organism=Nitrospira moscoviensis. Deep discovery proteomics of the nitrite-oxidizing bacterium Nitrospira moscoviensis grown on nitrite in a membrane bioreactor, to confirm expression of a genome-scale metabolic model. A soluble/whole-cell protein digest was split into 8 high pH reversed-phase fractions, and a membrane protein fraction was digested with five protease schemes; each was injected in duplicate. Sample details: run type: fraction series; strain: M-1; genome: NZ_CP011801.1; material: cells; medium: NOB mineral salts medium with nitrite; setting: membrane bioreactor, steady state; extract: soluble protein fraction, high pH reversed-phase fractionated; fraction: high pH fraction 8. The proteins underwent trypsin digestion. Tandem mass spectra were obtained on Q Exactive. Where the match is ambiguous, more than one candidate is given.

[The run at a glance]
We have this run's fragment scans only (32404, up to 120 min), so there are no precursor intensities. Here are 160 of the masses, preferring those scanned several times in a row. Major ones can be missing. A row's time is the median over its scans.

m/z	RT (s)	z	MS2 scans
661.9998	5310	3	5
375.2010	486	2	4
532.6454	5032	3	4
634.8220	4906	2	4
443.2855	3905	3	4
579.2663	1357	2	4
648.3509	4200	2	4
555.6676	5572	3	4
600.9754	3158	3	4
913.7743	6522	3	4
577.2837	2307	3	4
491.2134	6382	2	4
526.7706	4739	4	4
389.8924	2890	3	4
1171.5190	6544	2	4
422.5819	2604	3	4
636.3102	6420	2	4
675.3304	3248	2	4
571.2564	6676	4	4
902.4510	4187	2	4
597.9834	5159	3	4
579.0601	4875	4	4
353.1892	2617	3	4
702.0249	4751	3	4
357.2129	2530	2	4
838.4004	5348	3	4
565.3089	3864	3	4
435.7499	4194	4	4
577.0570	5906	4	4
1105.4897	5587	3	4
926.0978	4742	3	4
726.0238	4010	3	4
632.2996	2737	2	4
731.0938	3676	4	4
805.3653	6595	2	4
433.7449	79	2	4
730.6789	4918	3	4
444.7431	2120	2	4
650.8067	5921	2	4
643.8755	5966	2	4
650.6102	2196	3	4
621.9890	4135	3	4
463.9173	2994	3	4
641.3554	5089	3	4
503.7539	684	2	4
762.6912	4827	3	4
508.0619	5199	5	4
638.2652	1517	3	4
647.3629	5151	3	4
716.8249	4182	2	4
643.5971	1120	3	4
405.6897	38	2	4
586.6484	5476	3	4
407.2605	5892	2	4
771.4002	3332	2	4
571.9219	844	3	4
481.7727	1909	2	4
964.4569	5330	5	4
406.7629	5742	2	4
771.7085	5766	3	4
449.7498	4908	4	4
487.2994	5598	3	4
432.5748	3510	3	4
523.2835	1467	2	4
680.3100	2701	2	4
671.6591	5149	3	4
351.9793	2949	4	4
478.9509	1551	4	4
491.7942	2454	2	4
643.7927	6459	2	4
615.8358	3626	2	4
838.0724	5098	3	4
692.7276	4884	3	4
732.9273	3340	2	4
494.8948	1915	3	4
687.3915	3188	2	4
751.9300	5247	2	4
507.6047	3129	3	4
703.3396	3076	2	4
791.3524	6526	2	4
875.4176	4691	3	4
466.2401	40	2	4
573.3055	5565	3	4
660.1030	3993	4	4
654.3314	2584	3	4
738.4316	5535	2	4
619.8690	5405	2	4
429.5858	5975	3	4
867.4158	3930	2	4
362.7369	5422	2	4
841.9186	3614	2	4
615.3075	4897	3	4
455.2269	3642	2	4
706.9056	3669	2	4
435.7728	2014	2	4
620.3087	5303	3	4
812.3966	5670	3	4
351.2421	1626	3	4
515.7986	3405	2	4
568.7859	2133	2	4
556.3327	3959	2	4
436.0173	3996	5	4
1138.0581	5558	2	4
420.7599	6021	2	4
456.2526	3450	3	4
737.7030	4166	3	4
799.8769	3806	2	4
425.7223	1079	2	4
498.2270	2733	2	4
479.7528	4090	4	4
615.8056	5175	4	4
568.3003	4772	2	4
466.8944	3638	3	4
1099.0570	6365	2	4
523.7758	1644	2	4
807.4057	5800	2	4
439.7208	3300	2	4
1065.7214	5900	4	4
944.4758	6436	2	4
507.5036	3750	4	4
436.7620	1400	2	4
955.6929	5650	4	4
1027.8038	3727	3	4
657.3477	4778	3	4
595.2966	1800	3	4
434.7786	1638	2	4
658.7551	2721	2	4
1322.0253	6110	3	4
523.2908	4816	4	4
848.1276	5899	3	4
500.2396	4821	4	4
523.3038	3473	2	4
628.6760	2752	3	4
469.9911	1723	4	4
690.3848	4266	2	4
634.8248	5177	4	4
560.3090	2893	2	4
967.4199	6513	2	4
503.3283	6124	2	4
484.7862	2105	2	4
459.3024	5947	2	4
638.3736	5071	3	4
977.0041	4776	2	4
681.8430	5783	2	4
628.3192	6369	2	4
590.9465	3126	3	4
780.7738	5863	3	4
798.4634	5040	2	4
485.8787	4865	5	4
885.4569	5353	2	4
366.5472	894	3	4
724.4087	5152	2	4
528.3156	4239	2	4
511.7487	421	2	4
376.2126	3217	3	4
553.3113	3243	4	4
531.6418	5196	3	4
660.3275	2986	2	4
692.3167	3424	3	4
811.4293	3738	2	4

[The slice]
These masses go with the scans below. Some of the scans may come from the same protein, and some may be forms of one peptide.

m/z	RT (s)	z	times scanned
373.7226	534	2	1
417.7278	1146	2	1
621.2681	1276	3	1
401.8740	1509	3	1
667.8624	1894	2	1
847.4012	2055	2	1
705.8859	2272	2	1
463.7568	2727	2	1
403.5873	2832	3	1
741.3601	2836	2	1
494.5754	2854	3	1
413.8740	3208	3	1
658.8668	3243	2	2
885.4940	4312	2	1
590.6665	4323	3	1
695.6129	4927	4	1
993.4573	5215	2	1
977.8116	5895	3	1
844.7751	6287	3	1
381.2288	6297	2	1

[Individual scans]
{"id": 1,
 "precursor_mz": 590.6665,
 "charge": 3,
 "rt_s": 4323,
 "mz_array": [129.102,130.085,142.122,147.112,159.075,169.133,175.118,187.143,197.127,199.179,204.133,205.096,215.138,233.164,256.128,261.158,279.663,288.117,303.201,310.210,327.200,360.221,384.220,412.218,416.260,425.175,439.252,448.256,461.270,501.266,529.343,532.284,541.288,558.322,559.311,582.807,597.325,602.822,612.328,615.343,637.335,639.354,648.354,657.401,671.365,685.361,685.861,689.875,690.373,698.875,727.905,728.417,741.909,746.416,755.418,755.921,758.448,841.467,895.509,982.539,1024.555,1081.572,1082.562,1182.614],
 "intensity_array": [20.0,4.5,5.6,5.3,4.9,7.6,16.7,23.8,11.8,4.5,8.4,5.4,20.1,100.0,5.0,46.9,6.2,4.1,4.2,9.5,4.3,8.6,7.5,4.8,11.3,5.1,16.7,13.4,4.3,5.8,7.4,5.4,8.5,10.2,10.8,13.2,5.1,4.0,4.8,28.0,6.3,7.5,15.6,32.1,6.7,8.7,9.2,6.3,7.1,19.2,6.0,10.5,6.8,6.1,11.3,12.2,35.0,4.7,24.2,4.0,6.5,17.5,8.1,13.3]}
Best candidate: FLLTLTGEHTGALGAIR, probability 99%
Source protein: Agmatinase 1 (speB, A0A0K2GIH9)
Identified fragments: internal TG 159.075; y(1) 175.118; internal LT-CO 187.143; internal LT-H2O 197.127; internal LT 215.138; a(2) 233.164; b(2) 261.158; internal TGE 288.117; y(4) 416.260; internal TGEH 425.175; y(9)-H2O(2+) 439.252; y(9)(2+) 448.256; y(5) 529.343; y(11)-H2O(2+) 532.284; y(11)(2+) 541.288; y(12)-H2O(2+) 582.807; y(13)-H2O(2+) 639.354; y(13)(2+) 648.354; y(7) 657.401; y(14)-H2O(2+) 689.875; y(14)-H2O(2+) isotope 690.373; y(14)(2+) 698.875; y(15)-H2O(2+) 746.416; y(15)(2+) 755.418; y(15)(2+) isotope 755.921; y(8) 758.448; y(9) 895.509; y(10) 1024.555; y(11) 1081.572; y(12) 1182.614
Likely interfering peptide: SGIKDPNRPIGSFLFLGPTGVGK [z=4] - y(1) 147.112; y(2) 204.133; y(3) 303.201; y(4) 360.221; y(5) 461.270; b(5) 501.266; y(6) 558.322; y(7) 615.343

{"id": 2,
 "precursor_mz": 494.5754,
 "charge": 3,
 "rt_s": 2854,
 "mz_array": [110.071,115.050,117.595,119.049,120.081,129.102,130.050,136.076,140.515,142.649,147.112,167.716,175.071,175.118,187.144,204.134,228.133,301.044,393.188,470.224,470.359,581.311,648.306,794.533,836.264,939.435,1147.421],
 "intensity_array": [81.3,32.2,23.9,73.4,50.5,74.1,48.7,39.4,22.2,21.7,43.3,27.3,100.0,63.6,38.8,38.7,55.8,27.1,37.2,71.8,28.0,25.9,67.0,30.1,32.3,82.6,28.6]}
Best candidate: DSGGILPGHGGMLDR, probability 90%
Source protein: Phosphatidate cytidylyltransferase (cdsA, A0A0K2GB72)
Identified fragments: H immonium 110.071; a(2) 175.071; y(1) 175.118; internal GGI 228.133; y(7)(2+) 393.188; y(9)(2+) 470.224; y(6) 648.306; y(9) 939.435

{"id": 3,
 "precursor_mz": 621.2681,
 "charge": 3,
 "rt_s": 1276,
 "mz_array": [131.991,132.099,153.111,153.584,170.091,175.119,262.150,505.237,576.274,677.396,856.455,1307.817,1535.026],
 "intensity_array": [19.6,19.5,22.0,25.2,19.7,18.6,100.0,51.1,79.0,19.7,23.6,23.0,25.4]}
Best candidate: QSEEMAHSEGTVAGADSR, probability 60%
Source protein: Putative Wzy family polymerase, exosortase system type 1 associated (NITMOv2_3381, A0A0K2GFN4), if the peptide is right
Identified fragments: y(1) 175.119; y(2) 262.150; y(5) 505.237; y(6) 576.274

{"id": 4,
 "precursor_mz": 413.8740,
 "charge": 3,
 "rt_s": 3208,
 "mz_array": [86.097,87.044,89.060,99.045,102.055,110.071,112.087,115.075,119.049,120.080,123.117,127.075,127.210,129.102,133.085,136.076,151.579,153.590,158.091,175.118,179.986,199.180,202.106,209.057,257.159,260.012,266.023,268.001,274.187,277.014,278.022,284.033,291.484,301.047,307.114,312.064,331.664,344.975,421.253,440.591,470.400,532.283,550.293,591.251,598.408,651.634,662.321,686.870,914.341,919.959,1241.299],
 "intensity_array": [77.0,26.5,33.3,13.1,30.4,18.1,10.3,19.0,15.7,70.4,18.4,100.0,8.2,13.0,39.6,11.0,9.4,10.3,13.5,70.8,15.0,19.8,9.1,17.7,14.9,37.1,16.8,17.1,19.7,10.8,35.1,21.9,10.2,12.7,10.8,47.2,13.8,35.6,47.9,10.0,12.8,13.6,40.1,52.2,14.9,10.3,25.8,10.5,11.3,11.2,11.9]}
Best candidate: DDRFGVEFVR, probability 99%
Source protein: PilZ domain-containing protein (NITMOv2_1315, A0A0K2G9W6)
Identified fragments: E immonium 102.055; R-NH3 immonium 112.087; F immonium 120.080; y(1)-NH3 158.091; y(1) 175.118; y(2)-NH3 257.159; y(2) 274.187; y(3) 421.253; y(4)-H2O 532.283; y(4) 550.293; b(5) 591.251

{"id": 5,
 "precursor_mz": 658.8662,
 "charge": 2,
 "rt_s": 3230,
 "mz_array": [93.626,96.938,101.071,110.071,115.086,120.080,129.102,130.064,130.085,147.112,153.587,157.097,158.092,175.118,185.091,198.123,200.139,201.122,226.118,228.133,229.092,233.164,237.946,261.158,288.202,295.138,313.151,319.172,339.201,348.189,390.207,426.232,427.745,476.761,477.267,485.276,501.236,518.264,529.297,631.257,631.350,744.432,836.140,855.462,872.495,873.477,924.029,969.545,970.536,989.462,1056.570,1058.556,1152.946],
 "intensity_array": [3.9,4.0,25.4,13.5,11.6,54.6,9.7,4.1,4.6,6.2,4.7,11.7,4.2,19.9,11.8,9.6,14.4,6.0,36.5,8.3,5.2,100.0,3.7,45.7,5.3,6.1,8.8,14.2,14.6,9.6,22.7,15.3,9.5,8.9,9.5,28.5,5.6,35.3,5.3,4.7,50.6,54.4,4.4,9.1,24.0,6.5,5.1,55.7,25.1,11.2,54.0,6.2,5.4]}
Best candidate: FISPQLIQAGSR, probability 99%
Source protein: Dihydrolipoyl dehydrogenase (lpd, A0A0K2GJQ9)
Identified fragments: Q immonium 101.071; F immonium 120.080; internal SP-CO 157.097; y(1)-NH3 158.092; y(1) 175.118; internal SP 185.091; internal PQ-CO 198.123; internal IS 201.122; internal PQ 226.118; a(2) 233.164; b(2) 261.158; internal SPQ-H2O 295.138; internal SPQ 313.151; y(3) 319.172; internal PQL 339.201; b(3) 348.189; y(4) 390.207; internal ISPQ 426.232; y(8)-H2O(2+) 427.745; y(9)-NH3(2+) 476.761; y(9)(2+) 485.276; y(5)-NH3 501.236; y(5) 518.264; y(6) 631.350; y(7) 744.432; y(8)-NH3 855.462; y(8) 872.495; y(9) 969.545; y(10) 1056.570

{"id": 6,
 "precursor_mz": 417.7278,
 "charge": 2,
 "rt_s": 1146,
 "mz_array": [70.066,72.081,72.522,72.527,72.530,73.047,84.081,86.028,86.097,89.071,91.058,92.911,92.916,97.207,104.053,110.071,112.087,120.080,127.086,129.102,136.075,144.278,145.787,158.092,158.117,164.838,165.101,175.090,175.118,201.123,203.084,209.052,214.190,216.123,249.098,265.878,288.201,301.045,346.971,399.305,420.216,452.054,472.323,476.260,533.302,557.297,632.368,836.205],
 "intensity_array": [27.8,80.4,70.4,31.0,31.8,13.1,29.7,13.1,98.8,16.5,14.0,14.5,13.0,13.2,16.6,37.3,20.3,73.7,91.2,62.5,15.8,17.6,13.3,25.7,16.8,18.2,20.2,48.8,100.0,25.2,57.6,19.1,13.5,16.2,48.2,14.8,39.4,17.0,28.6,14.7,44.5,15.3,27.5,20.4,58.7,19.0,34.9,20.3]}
Best candidate: AMVLGSTR, probability 99%
Source protein: Dihydrolipoyl dehydrogenase (lpd, A0A0K2GJQ9)
Identified fragments: V immonium 72.081; L/I immonium 86.097; M immonium 104.053; R-NH3 immonium 112.087; y(1)-NH3 158.092; a(2) 175.090; y(1) 175.118; b(2) 203.084; y(4) 420.216; y(5) 533.302; y(6) 632.368

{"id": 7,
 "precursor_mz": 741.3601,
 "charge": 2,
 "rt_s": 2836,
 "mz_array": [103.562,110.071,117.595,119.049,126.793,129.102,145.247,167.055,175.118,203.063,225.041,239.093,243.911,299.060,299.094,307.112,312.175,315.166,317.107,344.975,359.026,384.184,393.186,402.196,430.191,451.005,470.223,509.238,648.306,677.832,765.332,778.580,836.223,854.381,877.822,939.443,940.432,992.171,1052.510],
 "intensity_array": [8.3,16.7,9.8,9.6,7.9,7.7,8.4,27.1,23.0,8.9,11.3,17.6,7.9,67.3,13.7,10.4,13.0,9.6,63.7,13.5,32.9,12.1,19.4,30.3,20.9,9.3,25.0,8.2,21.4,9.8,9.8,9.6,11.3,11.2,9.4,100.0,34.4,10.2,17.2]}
The same neutral mass as scan 2, in a different charge state and at about the same time. Shared peaks include scan 2's y(1), y(6), y(7)(2+), y(9) and y(9)(2+).
Best candidate: DSGGILPGHGGMLDR, probability 99%
Source protein: Phosphatidate cytidylyltransferase (cdsA, A0A0K2GB72)
Identified fragments: H immonium 110.071; y(1) 175.118; b(2) 203.063; b(4)-H2O 299.094; internal SGGI 315.166; b(4) 317.107; y(7)-H2O(2+) 384.184; y(7)(2+) 393.186; a(5) 402.196; b(5) 430.191; y(9)(2+) 470.223; y(6) 648.306; y(9) 939.443; y(10) 1052.510

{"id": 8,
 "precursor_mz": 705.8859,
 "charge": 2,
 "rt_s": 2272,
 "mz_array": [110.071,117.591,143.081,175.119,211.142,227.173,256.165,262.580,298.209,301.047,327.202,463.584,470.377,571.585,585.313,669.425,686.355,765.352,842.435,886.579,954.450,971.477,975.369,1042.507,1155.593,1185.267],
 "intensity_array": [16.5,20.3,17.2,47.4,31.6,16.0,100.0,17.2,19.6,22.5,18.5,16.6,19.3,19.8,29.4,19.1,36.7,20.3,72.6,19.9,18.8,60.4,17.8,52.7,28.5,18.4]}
Best candidate: AALLAEGVTVSSHR, probability 99%
Source protein: HEPN domain-containing protein (NITMOv2_0577, A0A0K2G7T1)
Identified fragments: H immonium 110.071; b(2) 143.081; y(1) 175.119; internal LL 227.173; b(3) 256.165; internal ALL 298.209; y(5) 585.313; y(6) 686.355; y(8) 842.435; y(9)-NH3 954.450; y(9) 971.477; y(10) 1042.507; y(11) 1155.593

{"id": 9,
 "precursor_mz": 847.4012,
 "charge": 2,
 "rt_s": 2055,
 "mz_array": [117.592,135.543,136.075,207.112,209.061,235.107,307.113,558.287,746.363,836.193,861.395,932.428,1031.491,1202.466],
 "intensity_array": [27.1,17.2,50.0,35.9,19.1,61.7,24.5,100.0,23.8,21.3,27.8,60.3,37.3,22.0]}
Best candidate: YAASGNVVADSTPDAQK, probability 90%
Source protein: Putative TonB-dependent receptor (NITMOv2_0554, A0A0K2G7T3)
Identified fragments: Y immonium 136.075; a(2) 207.112; b(2) 235.107; y(5) 558.287; y(7) 746.363; y(8) 861.395; y(9) 932.428; y(10) 1031.491

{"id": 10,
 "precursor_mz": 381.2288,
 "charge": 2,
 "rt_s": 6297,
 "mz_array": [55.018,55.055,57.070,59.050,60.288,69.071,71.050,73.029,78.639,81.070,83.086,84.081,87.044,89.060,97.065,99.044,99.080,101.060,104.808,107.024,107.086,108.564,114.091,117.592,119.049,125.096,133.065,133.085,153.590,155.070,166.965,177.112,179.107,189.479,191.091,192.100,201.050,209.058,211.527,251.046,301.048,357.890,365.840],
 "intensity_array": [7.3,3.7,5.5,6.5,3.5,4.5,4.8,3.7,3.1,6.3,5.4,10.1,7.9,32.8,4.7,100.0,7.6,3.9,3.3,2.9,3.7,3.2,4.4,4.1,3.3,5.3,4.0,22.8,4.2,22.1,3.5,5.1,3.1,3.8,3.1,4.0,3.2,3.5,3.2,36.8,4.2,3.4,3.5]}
Best candidate: unknown

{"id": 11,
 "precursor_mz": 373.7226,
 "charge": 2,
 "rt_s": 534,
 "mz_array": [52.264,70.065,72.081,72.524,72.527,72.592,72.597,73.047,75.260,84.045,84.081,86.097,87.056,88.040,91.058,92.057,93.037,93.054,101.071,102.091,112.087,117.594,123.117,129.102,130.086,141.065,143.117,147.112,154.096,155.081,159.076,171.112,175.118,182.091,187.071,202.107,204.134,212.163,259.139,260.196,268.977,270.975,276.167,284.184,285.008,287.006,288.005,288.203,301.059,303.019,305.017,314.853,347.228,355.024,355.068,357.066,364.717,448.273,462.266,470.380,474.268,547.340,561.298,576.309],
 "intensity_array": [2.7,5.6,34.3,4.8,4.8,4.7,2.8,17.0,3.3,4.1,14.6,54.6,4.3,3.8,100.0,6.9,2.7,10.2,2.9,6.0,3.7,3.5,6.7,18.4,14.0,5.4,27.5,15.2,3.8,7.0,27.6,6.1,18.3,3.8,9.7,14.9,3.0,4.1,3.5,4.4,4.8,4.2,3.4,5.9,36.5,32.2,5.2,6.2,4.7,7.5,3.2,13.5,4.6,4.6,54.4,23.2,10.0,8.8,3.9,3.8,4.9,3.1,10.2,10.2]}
Best candidate: QAVTSLK, probability 98%
Source protein: Putative periplasmic serine endoprotease DegP-like (NITMOv2_3472, A0A0K2GG75)
Identified fragments: V immonium 72.081; Q-NH3 immonium 84.045; K-NH3 immonium 84.081; L/I immonium 86.097; a(1) 101.071; y(1)-H2O 129.102; y(1)-NH3 130.086; y(1) 147.112; b(2)-H2O 182.091; y(2) 260.196; y(3) 347.228; parent-H2O(2+) 364.717; y(4) 448.273; y(5) 547.340

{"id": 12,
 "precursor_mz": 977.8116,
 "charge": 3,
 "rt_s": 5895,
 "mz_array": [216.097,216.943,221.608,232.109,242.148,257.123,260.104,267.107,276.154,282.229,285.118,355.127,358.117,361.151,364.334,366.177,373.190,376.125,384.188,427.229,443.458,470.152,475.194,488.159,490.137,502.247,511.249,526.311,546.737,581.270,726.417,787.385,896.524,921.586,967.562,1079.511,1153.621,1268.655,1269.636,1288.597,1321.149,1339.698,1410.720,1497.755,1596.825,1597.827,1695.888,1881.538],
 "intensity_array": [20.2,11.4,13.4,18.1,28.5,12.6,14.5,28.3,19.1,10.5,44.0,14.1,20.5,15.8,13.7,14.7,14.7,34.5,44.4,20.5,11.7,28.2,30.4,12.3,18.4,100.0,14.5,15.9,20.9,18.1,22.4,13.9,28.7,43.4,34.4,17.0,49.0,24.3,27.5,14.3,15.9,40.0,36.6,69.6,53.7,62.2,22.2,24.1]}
Best candidate: NTC[Carbamidomethyl]VLFGDGAGAAVVSAADGEAGILSTHLR picked at isotope +2, probability 90%
Source protein: Beta-ketoacyl-[acyl-carrier-protein] synthase III (fabH, A0A0K2G811)
Identified fragments: b(2) 216.097; internal AAV 242.148; internal GAGA 257.123; b(3)-H2O 358.117; internal TC[Carbamidomethyl]V 361.151; internal C[Carbamidomethyl]VL 373.190; b(3) 376.125; b(4) 475.194; y(4) 526.311; y(6) 726.417; y(8) 896.524; y(9) 967.562; y(11) 1153.621; y(12) 1268.655; y(13) 1339.698; y(14) 1410.720; y(15) 1497.755; y(16) 1596.825; y(16) isotope 1597.827; y(17) 1695.888

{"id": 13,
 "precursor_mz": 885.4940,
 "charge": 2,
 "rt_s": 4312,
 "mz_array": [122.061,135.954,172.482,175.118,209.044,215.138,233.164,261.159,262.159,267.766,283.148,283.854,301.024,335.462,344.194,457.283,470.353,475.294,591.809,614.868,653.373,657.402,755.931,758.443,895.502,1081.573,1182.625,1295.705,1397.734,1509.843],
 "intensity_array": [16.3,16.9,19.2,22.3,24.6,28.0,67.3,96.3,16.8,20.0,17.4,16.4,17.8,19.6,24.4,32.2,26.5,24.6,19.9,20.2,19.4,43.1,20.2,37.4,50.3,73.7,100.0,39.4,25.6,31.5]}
Same neutral mass as scan 1, in a different charge state and at about the same time. Shared peaks include that scan's b(2), y(1), y(7), y(8), y(9), y(11) and y(12).
Best candidate: FLLTLTGEHTGALGAIR, probability 98%
Source protein: Agmatinase 1 (speB, A0A0K2GIH9)
Identified fragments: y(1) 175.118; internal LT 215.138; a(2) 233.164; b(2) 261.159; b(4)-H2O 457.283; b(4) 475.294; y(12)(2+) 591.809; y(7) 657.402; y(8) 758.443; y(9) 895.502; y(11) 1081.573; y(12) 1182.625; y(13) 1295.705; y(15) 1509.843

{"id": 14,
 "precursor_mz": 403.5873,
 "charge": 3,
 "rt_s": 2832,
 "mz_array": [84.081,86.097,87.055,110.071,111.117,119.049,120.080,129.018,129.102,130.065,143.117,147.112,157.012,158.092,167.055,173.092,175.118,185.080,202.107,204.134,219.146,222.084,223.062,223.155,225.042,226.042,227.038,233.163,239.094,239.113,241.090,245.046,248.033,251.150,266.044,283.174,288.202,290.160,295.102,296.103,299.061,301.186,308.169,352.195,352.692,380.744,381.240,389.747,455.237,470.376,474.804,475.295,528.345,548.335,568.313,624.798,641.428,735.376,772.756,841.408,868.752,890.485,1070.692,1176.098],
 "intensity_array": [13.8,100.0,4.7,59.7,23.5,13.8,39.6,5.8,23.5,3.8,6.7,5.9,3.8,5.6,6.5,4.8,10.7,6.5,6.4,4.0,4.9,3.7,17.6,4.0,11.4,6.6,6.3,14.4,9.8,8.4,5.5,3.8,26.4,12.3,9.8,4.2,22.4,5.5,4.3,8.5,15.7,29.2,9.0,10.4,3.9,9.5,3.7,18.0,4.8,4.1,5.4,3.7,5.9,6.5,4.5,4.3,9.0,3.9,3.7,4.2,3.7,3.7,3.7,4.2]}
Best candidate: LFGLHLVKPGK, probability 99%
Source protein: HEPN domain-containing protein (NITMOv2_0577, A0A0K2G7T1)
Identified fragments: K-NH3 immonium 84.081; L/I immonium 86.097; H immonium 110.071; F immonium 120.080; y(1)-H2O 129.102; y(1) 147.112; y(2) 204.134; internal LH-CO 223.155; a(2) 233.163; internal LH 251.150; y(3)-H2O 283.174; y(3) 301.186; internal GLH 308.169; y(7)-NH3(2+) 381.240; y(7)(2+) 389.747; internal FGLH 455.237; y(9)(2+) 474.804; y(5) 528.345; y(10)(2+) 548.335; b(5) 568.313; y(6) 641.428

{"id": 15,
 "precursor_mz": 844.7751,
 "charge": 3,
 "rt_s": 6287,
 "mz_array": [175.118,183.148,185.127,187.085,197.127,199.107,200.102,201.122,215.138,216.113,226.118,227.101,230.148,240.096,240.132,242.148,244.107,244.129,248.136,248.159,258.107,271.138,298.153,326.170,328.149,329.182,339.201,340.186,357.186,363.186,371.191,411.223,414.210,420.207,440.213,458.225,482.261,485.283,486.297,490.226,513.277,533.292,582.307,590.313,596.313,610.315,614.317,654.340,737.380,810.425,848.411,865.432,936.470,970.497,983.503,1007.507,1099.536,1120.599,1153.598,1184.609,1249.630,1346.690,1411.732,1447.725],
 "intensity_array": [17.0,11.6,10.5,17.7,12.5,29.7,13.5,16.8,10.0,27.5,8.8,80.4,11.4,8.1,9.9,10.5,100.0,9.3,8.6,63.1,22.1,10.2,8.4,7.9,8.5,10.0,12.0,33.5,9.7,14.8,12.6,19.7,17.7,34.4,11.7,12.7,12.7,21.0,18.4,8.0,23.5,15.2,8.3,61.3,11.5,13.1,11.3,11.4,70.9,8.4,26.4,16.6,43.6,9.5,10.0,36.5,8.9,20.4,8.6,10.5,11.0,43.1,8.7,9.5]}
Best candidate: GWLGVSIQELTPELAAQFGLGDTK picked at isotope +2, probability 99%
Source protein: Putative periplasmic serine endoprotease DegP-like (NITMOv2_3472, A0A0K2GG75)
Identified fragments: internal LA 185.127; internal LT-H2O 197.127; internal TP 199.107; internal AQ 200.102; internal SI 201.122; internal LT 215.138; a(2) 216.113; internal GVS-H2O 226.118; internal PE 227.101; y(2)-H2O 230.148; internal QE-H2O 240.096; internal IQ 242.148; b(2) 244.107; internal GVS 244.129; y(2) 248.159; internal QE 258.107; internal AAQ 271.138; internal TPE 328.149; internal SIQ 329.182; internal PEL 340.186; b(3) 357.186; y(3) 363.186; internal IQE 371.191; internal PELA 411.223; b(4) 414.210; y(4) 420.207; internal SIQE 458.225; internal PELAA 482.261; a(5) 485.283; b(5) 513.277; y(5) 533.292; b(6)-H2O 582.307; y(6) 590.313; internal PELAAQ 610.315; y(7) 737.380; y(8)-NH3 848.411; y(8) 865.432; y(9) 936.470; b(9) 970.497; y(10) 1007.507; y(11) 1120.599; b(11) 1184.609; y(12) 1249.630; y(13) 1346.690; y(14) 1447.725

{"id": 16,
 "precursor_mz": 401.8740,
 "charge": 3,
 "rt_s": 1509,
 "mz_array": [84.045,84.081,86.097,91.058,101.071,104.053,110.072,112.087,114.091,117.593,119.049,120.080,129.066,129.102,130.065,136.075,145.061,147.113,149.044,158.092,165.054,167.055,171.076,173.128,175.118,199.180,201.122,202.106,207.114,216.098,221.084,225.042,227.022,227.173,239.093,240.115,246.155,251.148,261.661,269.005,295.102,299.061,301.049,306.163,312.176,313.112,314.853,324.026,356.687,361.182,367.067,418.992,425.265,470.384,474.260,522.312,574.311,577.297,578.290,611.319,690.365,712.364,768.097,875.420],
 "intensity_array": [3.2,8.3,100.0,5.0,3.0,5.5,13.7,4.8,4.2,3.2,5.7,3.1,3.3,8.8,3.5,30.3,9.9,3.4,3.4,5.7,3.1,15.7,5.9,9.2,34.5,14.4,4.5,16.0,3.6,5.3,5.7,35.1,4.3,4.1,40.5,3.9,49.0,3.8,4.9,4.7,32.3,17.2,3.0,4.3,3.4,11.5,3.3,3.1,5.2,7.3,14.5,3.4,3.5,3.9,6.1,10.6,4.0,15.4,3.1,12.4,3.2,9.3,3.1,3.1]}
Best candidate: LSGAYTHIDAR, probability 99%
Source protein: Putative TonB-dependent receptor (NITMOv2_0554, A0A0K2G7T3)
Identified fragments: L/I immonium 86.097; internal GA-CO 101.071; H immonium 110.072; R-NH3 immonium 112.087; internal GA 129.066; Y immonium 136.075; internal SG 145.061; y(1)-NH3 158.092; a(2) 173.128; y(1) 175.118; b(2) 201.122; internal SGA 216.098; y(2) 246.155; internal HI 251.148; y(5)(2+) 306.163; y(6)(2+) 356.687; y(3) 361.182; y(4) 474.260; y(5) 611.319; y(6) 712.364; y(7) 875.420

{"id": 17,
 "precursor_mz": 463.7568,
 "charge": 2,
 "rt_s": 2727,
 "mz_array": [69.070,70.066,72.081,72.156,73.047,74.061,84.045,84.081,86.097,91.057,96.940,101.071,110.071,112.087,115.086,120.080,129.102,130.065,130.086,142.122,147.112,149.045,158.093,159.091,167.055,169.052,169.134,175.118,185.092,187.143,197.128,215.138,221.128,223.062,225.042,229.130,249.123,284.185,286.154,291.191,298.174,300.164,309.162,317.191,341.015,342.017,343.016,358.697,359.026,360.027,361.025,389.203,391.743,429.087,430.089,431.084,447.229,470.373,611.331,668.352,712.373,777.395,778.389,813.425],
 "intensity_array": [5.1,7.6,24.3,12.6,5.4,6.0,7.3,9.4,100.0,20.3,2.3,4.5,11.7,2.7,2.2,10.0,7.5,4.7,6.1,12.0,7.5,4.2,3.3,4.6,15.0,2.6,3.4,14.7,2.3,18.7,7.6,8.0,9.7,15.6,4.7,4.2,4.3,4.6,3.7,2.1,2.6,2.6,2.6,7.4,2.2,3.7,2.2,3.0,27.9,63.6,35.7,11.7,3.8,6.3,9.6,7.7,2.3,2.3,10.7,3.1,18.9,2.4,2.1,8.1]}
Best candidate: ITTFFAAR, probability 99%
Source protein: Agmatinase 1 (speB, A0A0K2GIH9)
Identified fragments: T immonium 74.061; L/I immonium 86.097; R-NH3 immonium 112.087; F immonium 120.080; y(1)-NH3 158.093; y(1) 175.118; a(2) 187.143; b(2)-H2O 197.128; b(2) 215.138; y(2)-NH3 229.130; b(3)-H2O 298.174; y(3)-NH3 300.164; y(3) 317.191; y(4)-NH3 447.229; y(5) 611.331; y(6) 712.373; y(7) 813.425

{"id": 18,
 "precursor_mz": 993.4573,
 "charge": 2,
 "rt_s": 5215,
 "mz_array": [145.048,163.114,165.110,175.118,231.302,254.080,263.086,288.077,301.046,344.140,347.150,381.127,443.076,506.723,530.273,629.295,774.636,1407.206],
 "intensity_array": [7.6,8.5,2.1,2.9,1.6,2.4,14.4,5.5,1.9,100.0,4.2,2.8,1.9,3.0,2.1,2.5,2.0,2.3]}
Best candidate: unidentified

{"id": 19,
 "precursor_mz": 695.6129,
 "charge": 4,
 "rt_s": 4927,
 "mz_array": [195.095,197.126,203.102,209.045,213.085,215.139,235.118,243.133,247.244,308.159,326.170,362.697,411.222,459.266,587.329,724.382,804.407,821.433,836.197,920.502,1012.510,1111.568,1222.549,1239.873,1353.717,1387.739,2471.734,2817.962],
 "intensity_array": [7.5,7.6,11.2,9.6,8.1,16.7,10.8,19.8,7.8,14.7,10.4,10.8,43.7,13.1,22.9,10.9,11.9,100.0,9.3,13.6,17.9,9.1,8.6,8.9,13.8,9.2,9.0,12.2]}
Best candidate: ETLEVNGLRVEDLDLYVPHQANVR, probability 60%
Source protein: Beta-ketoacyl-[acyl-carrier-protein] synthase III (fabH, A0A0K2G811), if the peptide is right
Identified fragments: internal VP 197.126; a(2) 203.102; b(2)-H2O 213.085; internal TL 215.139; internal PH 235.118; internal LE 243.133; b(3)-H2O 326.170; y(6)(2+) 362.697; y(7)(2+) 411.222; y(4) 459.266; y(5) 587.329; y(6) 724.382; y(7)-NH3 804.407; y(7) 821.433; y(8) 920.502

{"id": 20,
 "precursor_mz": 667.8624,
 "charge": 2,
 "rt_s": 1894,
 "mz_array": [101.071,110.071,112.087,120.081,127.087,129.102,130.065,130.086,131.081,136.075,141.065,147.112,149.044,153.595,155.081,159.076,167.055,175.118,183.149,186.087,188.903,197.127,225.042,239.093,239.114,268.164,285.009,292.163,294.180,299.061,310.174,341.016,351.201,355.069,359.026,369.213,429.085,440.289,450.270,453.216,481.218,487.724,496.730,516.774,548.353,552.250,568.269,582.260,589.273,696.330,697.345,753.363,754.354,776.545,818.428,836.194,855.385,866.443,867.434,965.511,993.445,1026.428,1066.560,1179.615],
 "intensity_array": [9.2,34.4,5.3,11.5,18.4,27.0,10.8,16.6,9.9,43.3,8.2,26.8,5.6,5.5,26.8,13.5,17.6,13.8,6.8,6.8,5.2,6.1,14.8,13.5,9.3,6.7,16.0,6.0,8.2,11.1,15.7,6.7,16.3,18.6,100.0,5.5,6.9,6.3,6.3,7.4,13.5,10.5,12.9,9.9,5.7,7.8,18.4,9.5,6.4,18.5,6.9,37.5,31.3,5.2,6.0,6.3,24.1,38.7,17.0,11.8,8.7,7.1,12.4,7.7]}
Best candidate: GPLTVIGPHGTER picked at isotope +1, probability 99%
Source protein: Putative Ribonuclease Z (NITMOv2_0470, A0A0K2G7H4)
Identified fragments: H immonium 110.071; R-NH3 immonium 112.087; a(2) 127.087; b(2) 155.081; y(1) 175.118; b(3) 268.164; b(4)-H2O 351.201; b(4) 369.213; b(5)-H2O 450.270; y(5)-NH3 582.260; y(7) 753.363; y(8) 866.443; y(9) 965.511; y(10) 1066.560

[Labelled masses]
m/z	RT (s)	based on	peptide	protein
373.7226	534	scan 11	QAVTSLK	Putative periplasmic serine endoprotease DegP-like (A0A0K2GG75)
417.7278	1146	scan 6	AMVLGSTR	lpd
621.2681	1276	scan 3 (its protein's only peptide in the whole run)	QSEEMAHSEGTVAGADSR (uncertain)	Putative Wzy family polymerase, exosortase system type 1 associated (A0A0K2GFN4), if the peptide is right (rests on one peptide)
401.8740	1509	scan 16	LSGAYTHIDAR	Putative TonB-dependent receptor (A0A0K2G7T3)
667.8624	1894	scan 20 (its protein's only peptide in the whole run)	GPLTVIGPHGTER picked at isotope +1	Putative Ribonuclease Z (A0A0K2G7H4) (rests on one peptide)
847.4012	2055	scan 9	YAASGNVVADSTPDAQK	Putative TonB-dependent receptor (A0A0K2G7T3)
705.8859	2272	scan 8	AALLAEGVTVSSHR	HEPN domain-containing protein (A0A0K2G7T1)
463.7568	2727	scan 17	ITTFFAAR	speB
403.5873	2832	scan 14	LFGLHLVKPGK	HEPN domain-containing protein (A0A0K2G7T1)
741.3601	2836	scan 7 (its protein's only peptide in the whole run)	DSGGILPGHGGMLDR	cdsA (rests on one peptide)
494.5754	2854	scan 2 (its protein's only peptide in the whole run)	DSGGILPGHGGMLDR	cdsA (rests on one peptide)
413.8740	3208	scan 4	DDRFGVEFVR	PilZ domain-containing protein (A0A0K2G9W6)
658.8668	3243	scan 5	FISPQLIQAGSR	lpd
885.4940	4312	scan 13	FLLTLTGEHTGALGAIR	speB
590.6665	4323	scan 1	FLLTLTGEHTGALGAIR	speB
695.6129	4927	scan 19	ETLEVNGLRVEDLDLYVPHQANVR (uncertain)	fabH, if the peptide is right
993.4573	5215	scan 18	unlabelled	-
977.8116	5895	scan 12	NTC[Carbamidomethyl]VLFGDGAGAAVVSAADGEAGILSTHLR picked at isotope +2	fabH
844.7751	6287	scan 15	GWLGVSIQELTPELAAQFGLGDTK picked at isotope +2	Putative periplasmic serine endoprotease DegP-like (A0A0K2GG75)
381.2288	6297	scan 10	unlabelled	-

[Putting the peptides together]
- Scans 1, 13 and 17: 2 peptides of Agmatinase 1 (speB, A0A0K2GIH9). These scans cover residues 111-127 and 194-201 of its 310 residues.
- Scans 5 and 6: 2 peptides of Dihydrolipoyl dehydrogenase (lpd, A0A0K2GJQ9). These scans cover residues 110-121 and 376-383 of its 455 residues.
- Scans 8 and 14: 2 peptides of HEPN domain-containing protein (NITMOv2_0577, A0A0K2G7T1). These scans cover residues 50-63 and 68-78 of its 130 residues.
- Scans 9 and 16: 2 peptides of Putative TonB-dependent receptor (NITMOv2_0554, A0A0K2G7T3). These scans cover residues 644-654 and 760-776 of its 796 residues.
- Scans 11 and 15: 2 peptides of Putative periplasmic serine endoprotease DegP-like (NITMOv2_3472, A0A0K2GG75). These scans cover residues 306-329 and 475-481 of its 513 residues.